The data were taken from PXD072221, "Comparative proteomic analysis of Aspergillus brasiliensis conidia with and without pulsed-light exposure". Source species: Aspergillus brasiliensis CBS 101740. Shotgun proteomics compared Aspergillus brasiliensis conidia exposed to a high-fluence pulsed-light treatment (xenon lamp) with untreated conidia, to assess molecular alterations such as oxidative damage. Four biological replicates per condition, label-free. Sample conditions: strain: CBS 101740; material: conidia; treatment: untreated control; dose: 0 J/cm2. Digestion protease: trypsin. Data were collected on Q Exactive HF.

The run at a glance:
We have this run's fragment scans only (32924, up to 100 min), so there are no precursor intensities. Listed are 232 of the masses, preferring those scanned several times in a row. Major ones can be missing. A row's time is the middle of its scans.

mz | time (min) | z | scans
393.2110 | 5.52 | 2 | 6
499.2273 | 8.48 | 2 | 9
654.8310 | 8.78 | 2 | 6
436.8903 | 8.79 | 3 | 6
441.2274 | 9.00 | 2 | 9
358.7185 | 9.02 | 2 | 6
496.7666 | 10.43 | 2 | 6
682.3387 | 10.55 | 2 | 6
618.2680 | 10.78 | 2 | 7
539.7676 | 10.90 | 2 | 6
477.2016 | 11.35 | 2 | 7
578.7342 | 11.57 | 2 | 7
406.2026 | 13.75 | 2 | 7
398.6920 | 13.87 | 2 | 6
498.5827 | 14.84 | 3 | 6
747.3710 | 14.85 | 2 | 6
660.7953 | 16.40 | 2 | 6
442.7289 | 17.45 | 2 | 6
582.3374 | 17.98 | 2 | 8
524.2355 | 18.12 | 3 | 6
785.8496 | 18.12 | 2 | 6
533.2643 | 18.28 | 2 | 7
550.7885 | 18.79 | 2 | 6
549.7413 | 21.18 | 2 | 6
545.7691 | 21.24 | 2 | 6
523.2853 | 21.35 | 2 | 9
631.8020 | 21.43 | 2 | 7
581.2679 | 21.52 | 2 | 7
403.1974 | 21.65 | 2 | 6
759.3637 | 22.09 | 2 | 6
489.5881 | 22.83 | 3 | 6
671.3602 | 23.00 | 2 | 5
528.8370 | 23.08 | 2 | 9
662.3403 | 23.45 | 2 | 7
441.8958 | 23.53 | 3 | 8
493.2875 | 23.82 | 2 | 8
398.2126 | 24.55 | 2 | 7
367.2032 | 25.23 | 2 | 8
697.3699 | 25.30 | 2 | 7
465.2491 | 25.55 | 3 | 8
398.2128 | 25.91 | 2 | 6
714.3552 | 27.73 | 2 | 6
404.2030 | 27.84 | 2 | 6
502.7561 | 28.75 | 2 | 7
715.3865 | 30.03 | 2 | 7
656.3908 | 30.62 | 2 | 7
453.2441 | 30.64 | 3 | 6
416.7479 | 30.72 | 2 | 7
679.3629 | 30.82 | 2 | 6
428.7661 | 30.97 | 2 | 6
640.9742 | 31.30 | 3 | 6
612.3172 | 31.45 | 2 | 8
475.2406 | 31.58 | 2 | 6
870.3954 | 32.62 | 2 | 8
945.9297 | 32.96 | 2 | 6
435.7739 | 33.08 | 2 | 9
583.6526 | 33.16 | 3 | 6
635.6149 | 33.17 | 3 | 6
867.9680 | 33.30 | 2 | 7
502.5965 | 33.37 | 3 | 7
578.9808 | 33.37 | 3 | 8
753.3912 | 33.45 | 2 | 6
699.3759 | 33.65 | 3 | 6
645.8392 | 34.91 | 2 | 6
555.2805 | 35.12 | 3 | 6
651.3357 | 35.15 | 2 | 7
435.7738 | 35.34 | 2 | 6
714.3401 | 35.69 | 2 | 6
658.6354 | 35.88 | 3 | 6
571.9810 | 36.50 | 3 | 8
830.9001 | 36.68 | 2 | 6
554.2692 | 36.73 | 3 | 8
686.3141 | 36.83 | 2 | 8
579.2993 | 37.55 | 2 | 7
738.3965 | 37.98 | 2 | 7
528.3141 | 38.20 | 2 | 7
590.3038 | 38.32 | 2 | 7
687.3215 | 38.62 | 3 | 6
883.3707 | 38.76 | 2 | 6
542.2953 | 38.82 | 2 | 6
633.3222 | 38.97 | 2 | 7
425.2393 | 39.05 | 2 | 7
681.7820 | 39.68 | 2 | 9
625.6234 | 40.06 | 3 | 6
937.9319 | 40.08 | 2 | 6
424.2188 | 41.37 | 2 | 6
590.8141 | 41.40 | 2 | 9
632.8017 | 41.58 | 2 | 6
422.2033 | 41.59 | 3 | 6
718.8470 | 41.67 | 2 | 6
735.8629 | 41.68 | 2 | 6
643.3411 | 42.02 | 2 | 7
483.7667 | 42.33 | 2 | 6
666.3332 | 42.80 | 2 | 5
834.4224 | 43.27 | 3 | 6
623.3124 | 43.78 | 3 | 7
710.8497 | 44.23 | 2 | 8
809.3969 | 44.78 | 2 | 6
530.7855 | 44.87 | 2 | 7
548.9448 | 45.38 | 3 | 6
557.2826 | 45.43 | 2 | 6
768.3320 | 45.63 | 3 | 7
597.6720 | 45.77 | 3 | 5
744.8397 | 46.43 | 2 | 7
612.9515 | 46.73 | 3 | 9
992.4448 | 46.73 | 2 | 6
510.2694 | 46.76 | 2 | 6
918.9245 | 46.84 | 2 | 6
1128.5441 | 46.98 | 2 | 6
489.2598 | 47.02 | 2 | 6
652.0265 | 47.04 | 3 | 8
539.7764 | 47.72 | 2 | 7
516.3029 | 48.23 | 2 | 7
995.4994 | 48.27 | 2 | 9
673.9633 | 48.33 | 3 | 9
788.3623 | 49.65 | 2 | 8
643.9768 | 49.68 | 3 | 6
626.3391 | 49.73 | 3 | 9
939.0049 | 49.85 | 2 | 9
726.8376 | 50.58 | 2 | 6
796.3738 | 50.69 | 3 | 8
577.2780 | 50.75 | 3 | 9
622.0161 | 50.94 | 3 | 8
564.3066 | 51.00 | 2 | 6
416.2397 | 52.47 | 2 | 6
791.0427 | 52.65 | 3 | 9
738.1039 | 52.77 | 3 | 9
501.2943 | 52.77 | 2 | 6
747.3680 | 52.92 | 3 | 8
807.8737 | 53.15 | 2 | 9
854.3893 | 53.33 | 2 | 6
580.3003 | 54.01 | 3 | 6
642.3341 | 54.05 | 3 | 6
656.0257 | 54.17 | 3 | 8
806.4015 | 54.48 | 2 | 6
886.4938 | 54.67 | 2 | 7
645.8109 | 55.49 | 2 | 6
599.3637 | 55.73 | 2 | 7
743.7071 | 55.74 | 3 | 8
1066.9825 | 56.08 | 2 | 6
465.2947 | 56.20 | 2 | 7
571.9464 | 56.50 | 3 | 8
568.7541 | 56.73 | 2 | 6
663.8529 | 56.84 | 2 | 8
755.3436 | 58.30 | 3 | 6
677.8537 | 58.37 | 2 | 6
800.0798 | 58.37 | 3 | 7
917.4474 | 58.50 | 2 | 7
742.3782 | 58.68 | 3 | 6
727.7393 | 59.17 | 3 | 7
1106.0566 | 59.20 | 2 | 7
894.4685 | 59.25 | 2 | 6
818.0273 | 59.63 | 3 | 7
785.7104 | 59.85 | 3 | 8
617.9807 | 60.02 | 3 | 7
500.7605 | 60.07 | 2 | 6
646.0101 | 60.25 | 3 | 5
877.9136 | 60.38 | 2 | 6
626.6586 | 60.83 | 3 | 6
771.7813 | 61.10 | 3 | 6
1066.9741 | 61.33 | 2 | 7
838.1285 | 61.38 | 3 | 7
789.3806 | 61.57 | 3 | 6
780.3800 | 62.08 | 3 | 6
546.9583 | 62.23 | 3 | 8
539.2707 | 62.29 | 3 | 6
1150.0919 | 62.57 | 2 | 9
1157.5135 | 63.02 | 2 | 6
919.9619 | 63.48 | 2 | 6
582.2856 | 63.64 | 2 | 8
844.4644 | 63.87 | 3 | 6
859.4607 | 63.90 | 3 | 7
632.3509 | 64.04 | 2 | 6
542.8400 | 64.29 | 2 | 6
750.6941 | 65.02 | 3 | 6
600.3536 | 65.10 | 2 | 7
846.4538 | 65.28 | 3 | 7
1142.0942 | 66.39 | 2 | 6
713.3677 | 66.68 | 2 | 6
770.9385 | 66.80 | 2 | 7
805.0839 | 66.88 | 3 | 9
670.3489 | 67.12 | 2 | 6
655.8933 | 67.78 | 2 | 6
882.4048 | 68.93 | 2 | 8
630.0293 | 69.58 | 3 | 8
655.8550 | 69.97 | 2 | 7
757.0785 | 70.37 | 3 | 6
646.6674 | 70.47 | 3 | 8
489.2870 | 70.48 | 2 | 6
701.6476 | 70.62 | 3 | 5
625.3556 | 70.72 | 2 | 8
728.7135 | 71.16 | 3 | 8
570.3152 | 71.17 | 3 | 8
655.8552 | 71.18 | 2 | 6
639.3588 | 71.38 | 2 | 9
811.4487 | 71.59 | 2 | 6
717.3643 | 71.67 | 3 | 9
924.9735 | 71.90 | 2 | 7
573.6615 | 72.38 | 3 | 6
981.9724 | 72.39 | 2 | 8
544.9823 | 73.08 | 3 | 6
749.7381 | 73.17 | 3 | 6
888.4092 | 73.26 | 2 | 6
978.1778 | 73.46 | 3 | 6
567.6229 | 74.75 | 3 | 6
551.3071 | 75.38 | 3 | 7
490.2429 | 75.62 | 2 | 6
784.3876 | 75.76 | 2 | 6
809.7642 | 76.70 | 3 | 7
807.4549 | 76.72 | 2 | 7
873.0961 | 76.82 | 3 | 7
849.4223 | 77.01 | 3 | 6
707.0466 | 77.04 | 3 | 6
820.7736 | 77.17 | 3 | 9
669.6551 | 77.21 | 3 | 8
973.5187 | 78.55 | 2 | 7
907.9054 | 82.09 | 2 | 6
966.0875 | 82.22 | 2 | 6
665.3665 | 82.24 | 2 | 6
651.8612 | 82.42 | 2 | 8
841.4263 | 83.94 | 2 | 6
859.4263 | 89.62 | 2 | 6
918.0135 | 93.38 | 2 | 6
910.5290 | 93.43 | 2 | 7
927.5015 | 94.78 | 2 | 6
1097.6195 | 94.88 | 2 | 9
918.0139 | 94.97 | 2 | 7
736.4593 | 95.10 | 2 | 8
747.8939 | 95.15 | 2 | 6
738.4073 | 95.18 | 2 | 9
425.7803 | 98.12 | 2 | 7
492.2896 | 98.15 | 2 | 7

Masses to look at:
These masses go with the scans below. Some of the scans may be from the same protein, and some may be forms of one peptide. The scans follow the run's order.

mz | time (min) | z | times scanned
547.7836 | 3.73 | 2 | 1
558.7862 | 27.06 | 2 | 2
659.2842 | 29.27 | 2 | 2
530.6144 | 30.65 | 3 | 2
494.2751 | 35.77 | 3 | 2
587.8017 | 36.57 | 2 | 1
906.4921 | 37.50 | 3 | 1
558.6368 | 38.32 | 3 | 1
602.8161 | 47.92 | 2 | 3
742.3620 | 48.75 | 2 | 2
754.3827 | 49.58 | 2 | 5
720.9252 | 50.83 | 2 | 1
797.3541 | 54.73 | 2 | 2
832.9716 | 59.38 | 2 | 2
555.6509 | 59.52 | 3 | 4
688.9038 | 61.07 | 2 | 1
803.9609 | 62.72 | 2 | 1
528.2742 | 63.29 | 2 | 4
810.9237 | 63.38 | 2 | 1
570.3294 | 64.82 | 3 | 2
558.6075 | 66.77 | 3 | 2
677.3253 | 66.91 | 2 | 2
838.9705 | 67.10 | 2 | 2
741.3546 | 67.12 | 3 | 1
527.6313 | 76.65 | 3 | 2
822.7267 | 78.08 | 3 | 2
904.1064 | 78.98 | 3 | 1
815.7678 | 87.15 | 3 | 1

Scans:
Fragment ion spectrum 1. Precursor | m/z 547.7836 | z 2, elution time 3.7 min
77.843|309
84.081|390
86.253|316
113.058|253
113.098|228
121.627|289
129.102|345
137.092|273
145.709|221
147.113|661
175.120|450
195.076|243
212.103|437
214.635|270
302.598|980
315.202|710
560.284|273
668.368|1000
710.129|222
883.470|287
Peak labels: 147.113 (y1 +K); 315.202 (y3 +PA); 668.368 (y6 +PQQ); 883.470 (y8 +NT); 212.103 (b2 +NP); 129.102 (y1-H2O); 195.076 (b2-NH3); 84.081 (imm(K-NH3))
Assignment: NPNTPQQPAK [90%]

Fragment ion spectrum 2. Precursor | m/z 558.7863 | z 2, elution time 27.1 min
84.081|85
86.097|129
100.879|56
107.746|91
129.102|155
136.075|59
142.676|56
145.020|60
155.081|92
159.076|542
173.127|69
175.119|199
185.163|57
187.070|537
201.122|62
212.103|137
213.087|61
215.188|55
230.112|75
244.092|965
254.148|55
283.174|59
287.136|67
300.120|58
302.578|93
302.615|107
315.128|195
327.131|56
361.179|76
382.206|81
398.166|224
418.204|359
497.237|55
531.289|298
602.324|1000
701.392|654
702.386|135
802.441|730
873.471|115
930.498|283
Peak labels: 175.119 (y1 +R); 361.179 (y3 +GE); 418.204 (y4 +G); 531.289 (y5 +I); 602.324 (y6 +A); 701.392 (y7 +V); 802.441 (y8 +T); 873.471 (y9 +A); 930.498 (y10 +G); 187.070 (b2 +DA); 244.092 (b3 +G); 315.128 (b4 +A); 287.136 (y2-NH3); 398.166 (b5-H2O); 497.237 (b6-H2O); 159.076 (a2); 173.127 (internal-TV-CO); 201.122 (internal-TV); 212.103 (internal-GAT-H2O); 230.112 (internal-GAT); 86.097 (imm(L/I))
Assignment: DAGATVAIGGER [99%]

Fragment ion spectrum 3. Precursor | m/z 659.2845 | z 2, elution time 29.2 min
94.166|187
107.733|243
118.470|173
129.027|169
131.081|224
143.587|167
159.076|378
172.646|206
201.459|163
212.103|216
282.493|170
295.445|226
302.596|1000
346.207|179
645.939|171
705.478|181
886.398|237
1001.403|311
Peak labels: 346.207 (y3 +QAK); 886.398 (y7); 1001.403 (y8 +D); 159.076 (b2 +AS); 212.103 (b3-H2O); 131.081 (a2)
Assignment: ASASDYDDFQAK [90%]

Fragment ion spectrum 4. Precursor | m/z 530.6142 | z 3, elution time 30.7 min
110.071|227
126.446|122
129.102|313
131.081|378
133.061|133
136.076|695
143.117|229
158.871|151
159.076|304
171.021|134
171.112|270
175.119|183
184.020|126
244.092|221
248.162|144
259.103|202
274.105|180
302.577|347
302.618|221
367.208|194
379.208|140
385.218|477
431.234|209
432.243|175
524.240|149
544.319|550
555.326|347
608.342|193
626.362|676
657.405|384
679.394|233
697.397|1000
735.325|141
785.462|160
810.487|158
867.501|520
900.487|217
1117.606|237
Peak labels: 248.162 (y2 +TK); 385.218 (y3 +H); 555.326 (y5 +GI); 626.362 (y6 +A); 697.397 (y7 +A); 810.487 (y8 +L); 867.501 (y9 +G); 1117.606 (y11 +SY); 171.112 (b2 +IG); 129.102 (y1-H2O); 367.208 (y3-H2O); 608.342 (y6-H2O); 679.394 (y7-H2O); 143.117 (a2); 259.103 (internal-GNS); 379.208 (internal-AGIH); 110.071 (imm(H)); 136.076 (imm(Y))
Assignment: IGNSTSYGLAAGIHTK [99%]

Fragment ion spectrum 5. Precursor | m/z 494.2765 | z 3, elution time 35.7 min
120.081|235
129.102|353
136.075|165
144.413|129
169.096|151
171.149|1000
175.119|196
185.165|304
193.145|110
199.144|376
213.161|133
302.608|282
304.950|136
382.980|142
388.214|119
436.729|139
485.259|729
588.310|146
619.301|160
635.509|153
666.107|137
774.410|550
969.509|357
Peak labels: 388.214 (y6²⁺); 436.729 (y7²⁺ +P); 969.509 (y8 +P); 485.259 (y8²⁺); 199.144 (b2 +VV); 129.102 (y1-H2O); 171.149 (a2)
Assignment: VVVVDPPKEWQGK [90%]

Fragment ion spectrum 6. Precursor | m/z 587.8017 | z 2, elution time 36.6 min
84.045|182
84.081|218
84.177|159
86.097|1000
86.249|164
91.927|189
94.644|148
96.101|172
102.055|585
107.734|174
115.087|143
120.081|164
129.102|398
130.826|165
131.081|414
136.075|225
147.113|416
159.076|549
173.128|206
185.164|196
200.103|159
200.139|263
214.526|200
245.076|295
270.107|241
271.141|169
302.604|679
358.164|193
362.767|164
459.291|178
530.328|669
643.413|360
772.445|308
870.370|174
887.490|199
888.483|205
Peak labels: 147.113 (y1 +K); 459.291 (y4 +QAI); 530.328 (y5 +A); 643.413 (y6 +I); 887.490 (y8 +DE); 159.076 (b2 +AS); 129.102 (y1-H2O); 270.107 (b3-H2O); 131.081 (a2); 200.103 (internal-AQ); 245.076 (internal-ED); 271.141 (internal-AQA); 84.045 (imm(E-H2O)); 84.081 (imm(K-NH3)); 86.097 (imm(L/I)); 102.055 (imm(E))
Assignment: ASEDEIAQAIK [99%]

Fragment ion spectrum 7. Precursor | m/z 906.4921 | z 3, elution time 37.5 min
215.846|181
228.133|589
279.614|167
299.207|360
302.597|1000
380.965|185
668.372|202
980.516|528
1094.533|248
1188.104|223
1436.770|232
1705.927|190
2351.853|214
Peak labels: 668.372 (y6); 980.516 (y9 +PNT); 1436.770 (y13); 228.133 (b3 +AVG)
Assignment: AVGVQATENGGVVVITKNPNTPQQPAK [60%] or another sequence or form [40%]

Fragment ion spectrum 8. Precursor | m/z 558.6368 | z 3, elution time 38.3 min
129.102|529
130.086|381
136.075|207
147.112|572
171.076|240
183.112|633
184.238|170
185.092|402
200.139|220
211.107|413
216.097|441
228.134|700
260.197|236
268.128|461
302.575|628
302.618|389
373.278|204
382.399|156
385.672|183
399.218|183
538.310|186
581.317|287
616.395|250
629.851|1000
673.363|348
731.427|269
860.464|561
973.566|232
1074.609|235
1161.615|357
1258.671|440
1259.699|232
Peak labels: 147.112 (y1 +K); 260.197 (y2 +L); 373.278 (y3 +I); 616.395 (y5 +KD); 731.427 (y6 +D); 860.464 (y7 +E); 973.566 (y8 +I); 1074.609 (y9 +T); 1161.615 (y10 +S); 581.317 (y10²⁺); 1258.671 (y11 +P); 629.851 (y11²⁺); 673.363 (y12²⁺ +S); 228.134 (b2 +LN); 129.102 (y1-H2O); 130.086 (y1-NH3); 211.107 (b2-NH3); 200.139 (a2); 185.092 (internal-SP); 216.097 (internal-NT)
Assignment: LNTSPSTIEDKDILK [99%]

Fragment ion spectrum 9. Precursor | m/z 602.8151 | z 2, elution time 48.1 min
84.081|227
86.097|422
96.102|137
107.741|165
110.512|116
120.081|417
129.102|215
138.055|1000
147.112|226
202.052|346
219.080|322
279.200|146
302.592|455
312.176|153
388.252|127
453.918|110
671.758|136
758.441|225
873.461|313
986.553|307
Peak labels: 147.112 (y1 +K); 388.252 (y4 +AGL); 758.441 (y8); 873.461 (y9 +D); 986.553 (y10 +L); 219.080 (b2 +AM[Oxidation]); 129.102 (y1-H2O); 84.081 (imm(K-NH3)); 86.097 (imm(L/I))
Assignment: AM[Oxidation]LDAGEIAGLK [90%]

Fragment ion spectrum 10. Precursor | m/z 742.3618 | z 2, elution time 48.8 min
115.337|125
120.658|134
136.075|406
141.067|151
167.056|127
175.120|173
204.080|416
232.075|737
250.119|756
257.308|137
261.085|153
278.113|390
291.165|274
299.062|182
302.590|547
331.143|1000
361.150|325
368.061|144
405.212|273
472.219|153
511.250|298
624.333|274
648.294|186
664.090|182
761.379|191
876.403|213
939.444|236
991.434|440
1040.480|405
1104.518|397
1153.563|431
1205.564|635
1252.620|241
Peak labels: 291.165 (y3 +SGK); 511.250 (y5 +GY); 624.333 (y6 +L); 939.444 (y9 +AED); 1040.480 (y10 +T); 1153.563 (y11 +L); 1252.620 (y12 +V); 232.075 (b2 +C[Carbamidomethyl]A); 331.143 (b3 +V); 204.080 (a2); 136.075 (imm(Y))
Assignment: C[Carbamidomethyl]AVLTAEDLGYSGK [99%]
Probable second peptide in the scan: NYTLDDLQDETR/2 at m/z 741.84, with 175.120 (y1); 278.113 (b2); 648.294 (y5); 761.379 (y6); 876.403 (y7); 991.434 (y8); 1104.518 (y9); 1205.564 (y10)

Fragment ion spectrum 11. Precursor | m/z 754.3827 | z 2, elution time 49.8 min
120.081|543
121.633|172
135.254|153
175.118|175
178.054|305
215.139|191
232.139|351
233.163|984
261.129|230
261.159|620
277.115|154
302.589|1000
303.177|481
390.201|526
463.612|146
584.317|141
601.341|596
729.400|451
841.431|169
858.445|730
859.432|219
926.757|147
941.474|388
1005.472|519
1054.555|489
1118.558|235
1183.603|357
Peak labels: 175.118 (y1 +R); 232.139 (y2 +G); 303.177 (y3 +A); 601.341 (y6 +GQI); 729.400 (y7 +Q); 858.445 (y8 +E); 1005.472 (y9 +M[Oxidation]); 1118.558 (y10 +L); 261.159 (b2 +IF); 390.201 (b3 +E); 584.317 (y6-NH3); 941.474 (y9-CH4SO); 1054.555 (y10-CH4SO); 1183.603 (y11-CH4SO); 233.163 (a2); 277.115 (internal-FE); 120.081 (imm(F))
Assignment: IFELM[Oxidation]EQGQIAGR [99%]

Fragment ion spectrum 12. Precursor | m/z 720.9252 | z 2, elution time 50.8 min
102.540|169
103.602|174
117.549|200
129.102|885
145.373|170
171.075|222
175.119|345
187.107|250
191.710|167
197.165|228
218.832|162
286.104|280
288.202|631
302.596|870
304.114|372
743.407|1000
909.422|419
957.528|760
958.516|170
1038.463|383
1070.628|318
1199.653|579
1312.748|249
Peak labels: 175.119 (y1 +R); 743.407 (y6); 957.528 (y8 +TL); 1070.628 (y9 +I); 1199.653 (y10 +E); 1312.748 (y11 +I)
Assignment: KIEITLPIETQR [99%]

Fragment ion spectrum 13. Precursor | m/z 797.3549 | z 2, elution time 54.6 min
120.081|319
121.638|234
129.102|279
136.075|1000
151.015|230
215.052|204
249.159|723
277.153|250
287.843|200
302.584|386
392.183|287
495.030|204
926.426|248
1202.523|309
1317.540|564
Peak labels: 926.426 (y8); 1202.523 (y10 +FE); 1317.540 (y11 +D); 277.153 (b2 +YL); 392.183 (b3 +D); 249.159 (a2); 120.081 (imm(F)); 136.075 (imm(Y))
Assignment: YLDFEESEGSYVR [90%]

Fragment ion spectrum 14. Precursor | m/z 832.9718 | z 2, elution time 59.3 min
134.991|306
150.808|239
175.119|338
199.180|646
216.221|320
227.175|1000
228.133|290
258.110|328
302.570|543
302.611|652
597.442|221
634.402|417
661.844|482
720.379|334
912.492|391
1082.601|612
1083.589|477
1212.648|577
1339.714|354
Peak labels: 175.119 (y1 +R); 634.402 (y5); 912.492 (y7 +YD); 1082.601 (y9 +GI); 227.175 (b2 +IL); 661.844 (y11-NH3²⁺); 199.180 (a2); 228.133 (internal-VQ); 258.110 (internal-QE)
Assignment: ILVQEGIYDKFIAR [90%]

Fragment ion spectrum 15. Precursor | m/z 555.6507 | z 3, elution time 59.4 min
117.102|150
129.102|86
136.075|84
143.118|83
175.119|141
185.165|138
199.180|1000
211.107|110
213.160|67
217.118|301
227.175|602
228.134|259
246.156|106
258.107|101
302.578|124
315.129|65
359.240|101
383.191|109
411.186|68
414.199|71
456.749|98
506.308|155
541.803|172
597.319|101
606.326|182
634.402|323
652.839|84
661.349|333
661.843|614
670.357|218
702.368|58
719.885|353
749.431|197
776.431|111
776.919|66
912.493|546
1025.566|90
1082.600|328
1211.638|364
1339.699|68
Same neutral mass as scan 14, at another charge and at about the same time. The peaks in common include that scan's b2, y1, y5, y7 and y9.
Peak labels: 175.119 (y1 +R); 246.156 (y2 +A); 359.240 (y3 +I); 506.308 (y4 +F); 634.402 (y5 +K); 749.431 (y6 +D); 912.493 (y7 +Y); 456.749 (y7²⁺); 1025.566 (y8 +I); 1082.600 (y9 +G); 541.803 (y9²⁺); 1211.638 (y10 +E); 606.326 (y10²⁺); 1339.699 (y11 +Q); 670.357 (y11²⁺); 719.885 (y12²⁺ +V); 776.431 (y13²⁺ +L); 227.175 (b2 +IL); 597.319 (y10-H2O²⁺); 661.349 (y11-H2O²⁺); 661.843 (y11-NH3²⁺); 199.180 (a2); 185.165 (internal-LV-CO); 213.160 (internal-LV); 228.134 (internal-VQ); 258.107 (internal-QE); 315.129 (internal-QEG); 414.199 (internal-VQEG); 136.075 (imm(Y))
Assignment: ILVQEGIYDKFIAR [99%]

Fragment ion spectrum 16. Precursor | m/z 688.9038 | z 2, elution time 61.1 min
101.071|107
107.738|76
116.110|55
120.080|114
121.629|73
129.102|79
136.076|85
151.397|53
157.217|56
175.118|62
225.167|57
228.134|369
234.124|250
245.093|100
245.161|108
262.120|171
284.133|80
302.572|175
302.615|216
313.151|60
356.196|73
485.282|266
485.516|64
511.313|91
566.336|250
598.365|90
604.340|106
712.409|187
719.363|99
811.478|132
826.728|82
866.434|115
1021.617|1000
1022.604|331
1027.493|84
Peak labels: 175.118 (y1 +R); 485.282 (y5); 598.365 (y6 +L); 712.409 (y7 +N); 811.478 (y8 +V); 1021.617 (y10 +PL); 511.313 (y10²⁺); 228.134 (b3 +AGV); 356.196 (b4 +Q); 566.336 (b6 +PL); 101.071 (a2)
Assignment: AGVQPLVNLPGVGR [99%]

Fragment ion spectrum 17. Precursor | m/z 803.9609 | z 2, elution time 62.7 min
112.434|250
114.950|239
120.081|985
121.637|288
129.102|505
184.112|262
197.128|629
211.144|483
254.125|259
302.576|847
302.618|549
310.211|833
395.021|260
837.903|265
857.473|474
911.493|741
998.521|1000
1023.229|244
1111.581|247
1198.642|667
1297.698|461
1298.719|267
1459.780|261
Peak labels: 911.493 (y9); 998.521 (y10 +S); 1198.642 (y12 +SI); 1297.698 (y13 +V); 197.128 (b2 +VP); 310.211 (b3 +I)
Assignment: VPIVSISPIPAAEASR [90%]

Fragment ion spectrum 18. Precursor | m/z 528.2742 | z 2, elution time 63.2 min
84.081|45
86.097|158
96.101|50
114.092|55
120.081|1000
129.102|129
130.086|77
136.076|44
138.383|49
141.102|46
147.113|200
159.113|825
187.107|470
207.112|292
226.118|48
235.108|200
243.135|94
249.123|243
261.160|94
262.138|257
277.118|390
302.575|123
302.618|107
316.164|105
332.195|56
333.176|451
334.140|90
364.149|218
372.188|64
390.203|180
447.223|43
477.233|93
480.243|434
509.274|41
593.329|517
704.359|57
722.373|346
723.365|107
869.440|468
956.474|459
Peak labels: 147.113 (y1 +K); 262.138 (y2 +D); 390.203 (y3 +Q); 261.160 (b2 +LF); 129.102 (y1-H2O); 130.086 (y1-NH3); 372.188 (y3-H2O); 84.081 (imm(K-NH3)); 86.097 (imm(L/I)); 120.081 (imm(F)); 136.076 (imm(Y))
Assignment: LFLYEQDK [40%] or another sequence or form [60%]

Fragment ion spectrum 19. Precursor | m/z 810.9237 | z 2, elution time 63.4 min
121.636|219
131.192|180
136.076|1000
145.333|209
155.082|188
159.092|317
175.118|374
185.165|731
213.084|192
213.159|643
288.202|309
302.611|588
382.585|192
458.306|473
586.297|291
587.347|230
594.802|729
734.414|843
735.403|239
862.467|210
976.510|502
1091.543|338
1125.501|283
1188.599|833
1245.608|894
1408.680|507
Peak labels: 175.118 (y1 +R); 288.202 (y2 +I); 458.306 (y4 +AV); 587.347 (y5 +E); 734.414 (y6 +F); 862.467 (y7 +Q); 976.510 (y8 +N); 1091.543 (y9 +D); 1188.599 (y10 +P); 594.802 (y10²⁺); 1245.608 (y11 +G); 1408.680 (y12 +Y); 213.159 (b2 +VL); 586.297 (y10-NH3²⁺); 185.165 (a2); 155.082 (internal-GP); 213.084 (internal-PD); 136.076 (imm(Y))
Assignment: VLYGPDNQFEAVIR [99%]

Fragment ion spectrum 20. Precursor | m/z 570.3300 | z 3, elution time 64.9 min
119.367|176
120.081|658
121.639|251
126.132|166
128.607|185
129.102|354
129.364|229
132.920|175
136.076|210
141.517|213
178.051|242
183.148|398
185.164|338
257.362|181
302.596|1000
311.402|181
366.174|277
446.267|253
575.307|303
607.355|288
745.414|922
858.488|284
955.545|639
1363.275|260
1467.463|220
Peak labels: 446.267 (y4); 575.307 (y5 +E); 745.414 (y7 +GL); 858.488 (y8 +L); 955.545 (y9 +P); 607.355 (b5); 366.174 (internal-DLH); 120.081 (imm(F))
Assignment: KIDLHFPLGLEVTAR [90%]

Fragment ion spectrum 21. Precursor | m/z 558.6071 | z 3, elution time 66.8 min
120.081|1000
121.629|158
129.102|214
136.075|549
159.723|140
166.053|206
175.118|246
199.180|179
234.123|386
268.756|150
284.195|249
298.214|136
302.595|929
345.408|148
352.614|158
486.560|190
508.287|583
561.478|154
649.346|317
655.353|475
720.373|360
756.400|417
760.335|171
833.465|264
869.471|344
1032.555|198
Peak labels: 175.118 (y1 +R); 508.287 (y4 +SVF); 655.353 (y5 +F); 756.400 (y6 +T); 869.471 (y7 +L); 1032.555 (y8 +Y); 234.123 (a2); 120.081 (imm(F)); 136.075 (imm(Y))
Assignment: NFQDHYLTFSVFR [99%]

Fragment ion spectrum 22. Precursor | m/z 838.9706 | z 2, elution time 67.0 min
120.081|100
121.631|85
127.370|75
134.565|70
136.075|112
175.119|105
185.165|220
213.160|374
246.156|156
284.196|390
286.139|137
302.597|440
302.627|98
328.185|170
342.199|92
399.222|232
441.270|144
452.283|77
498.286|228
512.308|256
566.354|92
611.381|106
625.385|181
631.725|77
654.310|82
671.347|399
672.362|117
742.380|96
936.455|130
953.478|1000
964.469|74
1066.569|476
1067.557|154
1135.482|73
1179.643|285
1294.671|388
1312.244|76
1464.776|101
Peak labels: 175.119 (y1 +R); 246.156 (y2 +A); 671.347 (y6); 742.380 (y7 +A); 953.478 (y9 +NP); 1066.569 (y10 +L); 1179.643 (y11 +L); 1294.671 (y12 +D); 1464.776 (y14 +AV); 213.160 (b2 +VL); 284.196 (b3 +A); 498.286 (b5 +VD); 611.381 (b6 +L); 936.455 (y9-NH3); 185.165 (a2); 286.139 (internal-AVD); 328.185 (internal-VDL); 342.199 (internal-DLL); 399.222 (internal-LAVD); 441.270 (internal-VDLL)
Assignment: VLAVDLLNPAPQAEAR [99%]

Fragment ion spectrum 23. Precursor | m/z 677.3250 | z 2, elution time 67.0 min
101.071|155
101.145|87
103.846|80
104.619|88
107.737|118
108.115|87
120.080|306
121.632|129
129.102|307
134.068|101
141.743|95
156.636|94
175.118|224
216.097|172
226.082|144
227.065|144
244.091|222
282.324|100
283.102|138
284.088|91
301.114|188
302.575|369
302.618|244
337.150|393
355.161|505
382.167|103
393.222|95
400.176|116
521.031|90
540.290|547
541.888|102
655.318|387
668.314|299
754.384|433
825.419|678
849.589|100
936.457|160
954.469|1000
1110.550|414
Peak labels: 175.118 (y1 +R); 393.222 (y3 +FA); 540.290 (y4 +F); 655.318 (y5 +D); 754.384 (y6 +V); 825.419 (y7 +A); 954.469 (y8 +E); 1110.550 (y10 +GV); 244.091 (b2 +QD); 301.114 (b3 +G); 400.176 (b4 +V); 936.457 (y8-H2O); 226.082 (b2-H2O); 227.065 (b2-NH3); 283.102 (b3-H2O); 284.088 (b3-NH3); 382.167 (b4-H2O); 101.071 (a1); 216.097 (a2); 668.314 (precursor-H2O²⁺); 120.080 (imm(F))
Assignment: QDGVEAVDFFAR [99%]

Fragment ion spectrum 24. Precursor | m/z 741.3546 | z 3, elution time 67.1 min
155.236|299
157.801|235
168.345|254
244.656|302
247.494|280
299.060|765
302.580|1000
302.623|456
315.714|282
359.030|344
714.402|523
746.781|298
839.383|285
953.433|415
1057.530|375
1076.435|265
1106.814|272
Peak labels: 839.383 (y6); 953.433 (y7 +N); 714.402 (b6); 1057.530 (b9 +LDD)
Assignment: KLETELLDDPDNFETWEK [60%] or another sequence or form [40%]

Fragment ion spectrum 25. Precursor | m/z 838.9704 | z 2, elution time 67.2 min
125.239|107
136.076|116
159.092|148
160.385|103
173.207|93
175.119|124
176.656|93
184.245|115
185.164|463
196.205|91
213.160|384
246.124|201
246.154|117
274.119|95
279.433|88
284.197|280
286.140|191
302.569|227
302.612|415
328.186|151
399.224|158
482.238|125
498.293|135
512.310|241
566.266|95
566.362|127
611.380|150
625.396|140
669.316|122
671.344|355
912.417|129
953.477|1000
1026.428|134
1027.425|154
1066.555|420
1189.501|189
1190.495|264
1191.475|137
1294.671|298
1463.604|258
The same precursor as scan 22 and at about the same time. The peaks in common include scan 22's b5, b6, y1, y2, y6, y9, y10 and y12.
Peak labels: 175.119 (y1 +R); 246.154 (y2 +A); 671.344 (y6); 953.477 (y9 +NPA); 1066.555 (y10 +L); 1294.671 (y12 +DL); 213.160 (b2 +VL); 284.197 (b3 +A); 498.293 (b5 +VD); 611.380 (b6 +L); 185.164 (a2); 286.140 (internal-AVD); 328.186 (internal-VDL); 399.224 (internal-LAVD)
Assignment: VLAVDLLNPAPQAEAR [99%]

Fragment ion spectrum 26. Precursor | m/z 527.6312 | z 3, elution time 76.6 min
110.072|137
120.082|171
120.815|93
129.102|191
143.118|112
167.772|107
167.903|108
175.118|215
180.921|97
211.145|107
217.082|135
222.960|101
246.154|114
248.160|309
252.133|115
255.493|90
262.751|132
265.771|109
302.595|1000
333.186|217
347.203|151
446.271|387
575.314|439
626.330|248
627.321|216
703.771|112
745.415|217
Compared with scan 20, this peptide measures about 128.10 Da lighter. The peaks in common include scan 20's y4, y5 and y7.
Peak labels: 175.118 (y1 +R); 246.154 (y2 +A); 347.203 (y3 +T); 446.271 (y4 +V); 575.314 (y5 +E); 745.415 (y7 +GL); 626.330 (b5); 110.072 (imm(H)); 120.082 (imm(F))
Assignment: IDLHFPLGLEVTAR [99%]

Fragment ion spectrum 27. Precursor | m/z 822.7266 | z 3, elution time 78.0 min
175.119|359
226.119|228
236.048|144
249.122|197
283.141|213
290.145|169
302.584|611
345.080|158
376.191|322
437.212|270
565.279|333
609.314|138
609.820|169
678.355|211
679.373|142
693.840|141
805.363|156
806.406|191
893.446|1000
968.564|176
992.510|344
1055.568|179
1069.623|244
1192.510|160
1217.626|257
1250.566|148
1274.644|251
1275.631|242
Peak labels: 175.119 (y1 +R); 290.145 (y2 +D); 437.212 (y3 +F); 565.279 (y4 +Q); 283.141 (y4²⁺); 678.355 (y5 +L); 806.406 (y6 +Q); 893.446 (y7 +S); 992.510 (y8 +V); 1217.626 (y10 +PQ); 609.314 (y10²⁺); 1274.644 (y11 +G); 1192.510 (b11); 226.119 (internal-PQ); 249.122 (internal-TF); 609.820 (y10²⁺+i)
Assignment: VGDPFANDTFQGPQVSQLQFDR [90%]

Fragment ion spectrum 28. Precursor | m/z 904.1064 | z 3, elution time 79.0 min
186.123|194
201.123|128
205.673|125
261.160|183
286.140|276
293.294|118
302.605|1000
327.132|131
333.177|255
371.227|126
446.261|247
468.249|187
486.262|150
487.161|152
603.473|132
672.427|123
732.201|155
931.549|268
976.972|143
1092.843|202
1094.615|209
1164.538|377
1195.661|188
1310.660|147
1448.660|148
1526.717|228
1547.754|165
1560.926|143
Peak labels: 333.177 (y3 +GEK); 446.261 (y4 +I); 672.427 (y6 +LL); 931.549 (y9 +STA); 1094.615 (y10 +Y); 1195.661 (y11 +T); 286.140 (b3 +VAD); 486.262 (b5 +LS); 468.249 (b5-H2O); 327.132 (internal-PDN); 487.161 (internal-C[Carbamidomethyl]PDN)
Assignment: VADLSIC[Carbamidomethyl]PDNVGC[Carbamidomethyl]NTYSTALLIGEK [90%]

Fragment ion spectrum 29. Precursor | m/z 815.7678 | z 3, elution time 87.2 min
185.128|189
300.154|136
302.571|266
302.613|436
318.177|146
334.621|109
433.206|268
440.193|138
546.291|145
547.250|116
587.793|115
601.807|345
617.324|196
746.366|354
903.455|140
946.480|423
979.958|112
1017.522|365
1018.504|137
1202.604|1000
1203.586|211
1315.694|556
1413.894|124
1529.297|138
Peak labels: 318.177 (y3 +NGK); 433.206 (y4 +D); 546.291 (y5 +L); 617.324 (y6 +A); 746.366 (y7 +E); 946.480 (y9 +SI); 1017.522 (y10 +A); 185.128 (b2 +LA); 300.154 (b3 +D); 1202.604 (b10); 601.807 (b10²⁺); 1315.694 (b11 +I)
Assignment: LADLFERDLEILASIEALDNGK [99%]

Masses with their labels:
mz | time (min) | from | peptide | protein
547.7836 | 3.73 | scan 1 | NPNTPQQPAK | Ribosomal eL28/Mak16 domain-containing protein (A0A1L9UC31)
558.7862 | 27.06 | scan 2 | DAGATVAIGGER | Aldehyde dehydrogenase (A0A1L9UPC5)
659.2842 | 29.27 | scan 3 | ASASDYDDFQAK | Glucose-methanol-choline oxidoreductase N-terminal domain-containing protein (A0A1L9UG76)
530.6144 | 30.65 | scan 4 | IGNSTSYGLAAGIHTK | Aldehyde dehydrogenase (A0A1L9UPC5)
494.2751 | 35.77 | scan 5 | VVVVDPPKEWQGK | alpha-glucosidase (A0A1L9UCF5)
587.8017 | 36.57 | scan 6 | ASEDEIAQAIK | glycine--tRNA ligase (A0A1L9UB14)
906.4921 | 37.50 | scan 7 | AVGVQATENGGVVVITKNPNTPQQPAK (uncertain) | Ribosomal eL28/Mak16 domain-containing protein (A0A1L9UC31), if the peptide is right
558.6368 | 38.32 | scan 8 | LNTSPSTIEDKDILK | DUF6699 domain-containing protein (A0A1L9UR25)
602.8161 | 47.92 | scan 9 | AM[Oxidation]LDAGEIAGLK | Uncharacterized protein (A0A1L9UPN0)
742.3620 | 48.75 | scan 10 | C[Carbamidomethyl]AVLTAEDLGYSGK | Glucose-methanol-choline oxidoreductase N-terminal domain-containing protein (A0A1L9UG76)
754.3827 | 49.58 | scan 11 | IFELM[Oxidation]EQGQIAGR | alcohol dehydrogenase (A0A1L9UAX2)
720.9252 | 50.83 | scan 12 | KIEITLPIETQR | DUF6699 domain-containing protein (A0A1L9UR25)
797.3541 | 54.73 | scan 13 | YLDFEESEGSYVR | Pre-mRNA-splicing ATP-dependent RNA helicase PRP28 (A0A1L9UHM7)
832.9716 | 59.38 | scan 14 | ILVQEGIYDKFIAR | Aldehyde dehydrogenase (A0A1L9UPC5)
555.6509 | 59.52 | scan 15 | ILVQEGIYDKFIAR | Aldehyde dehydrogenase (A0A1L9UPC5)
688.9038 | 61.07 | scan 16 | AGVQPLVNLPGVGR | Glucose-methanol-choline oxidoreductase N-terminal domain-containing protein (A0A1L9UG76)
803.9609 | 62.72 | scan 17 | VPIVSISPIPAAEASR | Non-repetitive nucleoporin (A0A1L9UL06)
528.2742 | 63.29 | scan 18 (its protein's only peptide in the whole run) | LFLYEQDK (only a guess) | Xylose isomerase-like TIM barrel domain-containing protein (A0A1L9U6K4), if the peptide is right (rests on one peptide)
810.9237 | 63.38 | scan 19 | VLYGPDNQFEAVIR | alpha-glucosidase (A0A1L9UCF5)
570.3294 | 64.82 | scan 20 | KIDLHFPLGLEVTAR | DUF6699 domain-containing protein (A0A1L9UR25)
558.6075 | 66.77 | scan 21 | NFQDHYLTFSVFR | Glucose-methanol-choline oxidoreductase N-terminal domain-containing protein (A0A1L9UG76)
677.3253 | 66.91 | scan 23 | QDGVEAVDFFAR | alcohol dehydrogenase (A0A1L9UAX2)
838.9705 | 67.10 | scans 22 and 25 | VLAVDLLNPAPQAEAR | 40S ribosomal protein S27 (A0A1L9V2T0)
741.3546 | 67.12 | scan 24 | KLETELLDDPDNFETWEK (uncertain) | Pre-mRNA-splicing ATP-dependent RNA helicase PRP28 (A0A1L9UHM7), if the peptide is right
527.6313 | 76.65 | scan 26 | IDLHFPLGLEVTAR | DUF6699 domain-containing protein (A0A1L9UR25)
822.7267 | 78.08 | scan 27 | VGDPFANDTFQGPQVSQLQFDR | Aldehyde dehydrogenase (A0A1L9UPC5)
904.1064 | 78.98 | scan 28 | VADLSIC[Carbamidomethyl]PDNVGC[Carbamidomethyl]NTYSTALLIGEK | Glucose-methanol-choline oxidoreductase N-terminal domain-containing protein (A0A1L9UG76)
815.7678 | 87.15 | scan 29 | LADLFERDLEILASIEALDNGK | Aldehyde dehydrogenase (A0A1L9UPC5)

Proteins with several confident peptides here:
- Scans 2, 4, 14, 15, 27 and 29: 5 peptides of Aldehyde dehydrogenase (ASPBRDRAFT_194438, A0A1L9UPC5). These scans cover residues 89-110, 305-318, 328-349, 359-370 and 416-431 of its 497 residues.
- Scans 3, 10, 16, 21 and 28: 5 peptides of Glucose-methanol-choline oxidoreductase N-terminal domain-containing protein (ASPBRDRAFT_197368, A0A1L9UG76). These scans cover residues 104-115, 291-317 and 608-646 of its 667 residues.
- Scans 5 and 19: 2 peptides of alpha-glucosidase (ASPBRDRAFT_130580, A0A1L9UCF5). These scans cover residues 160-173 and 897-909 of its 957 residues.
- Scans 8, 12, 20 and 26: 4 peptides of DUF6699 domain-containing protein (ASPBRDRAFT_122521, A0A1L9UR25). These scans cover residues 50-61, 66-80 and 90-104 of its 174 residues.
- Scans 11 and 23: 2 peptides of alcohol dehydrogenase (ASPBRDRAFT_58052, A0A1L9UAX2). These scans cover residues 302-313 and 331-343 of its 350 residues.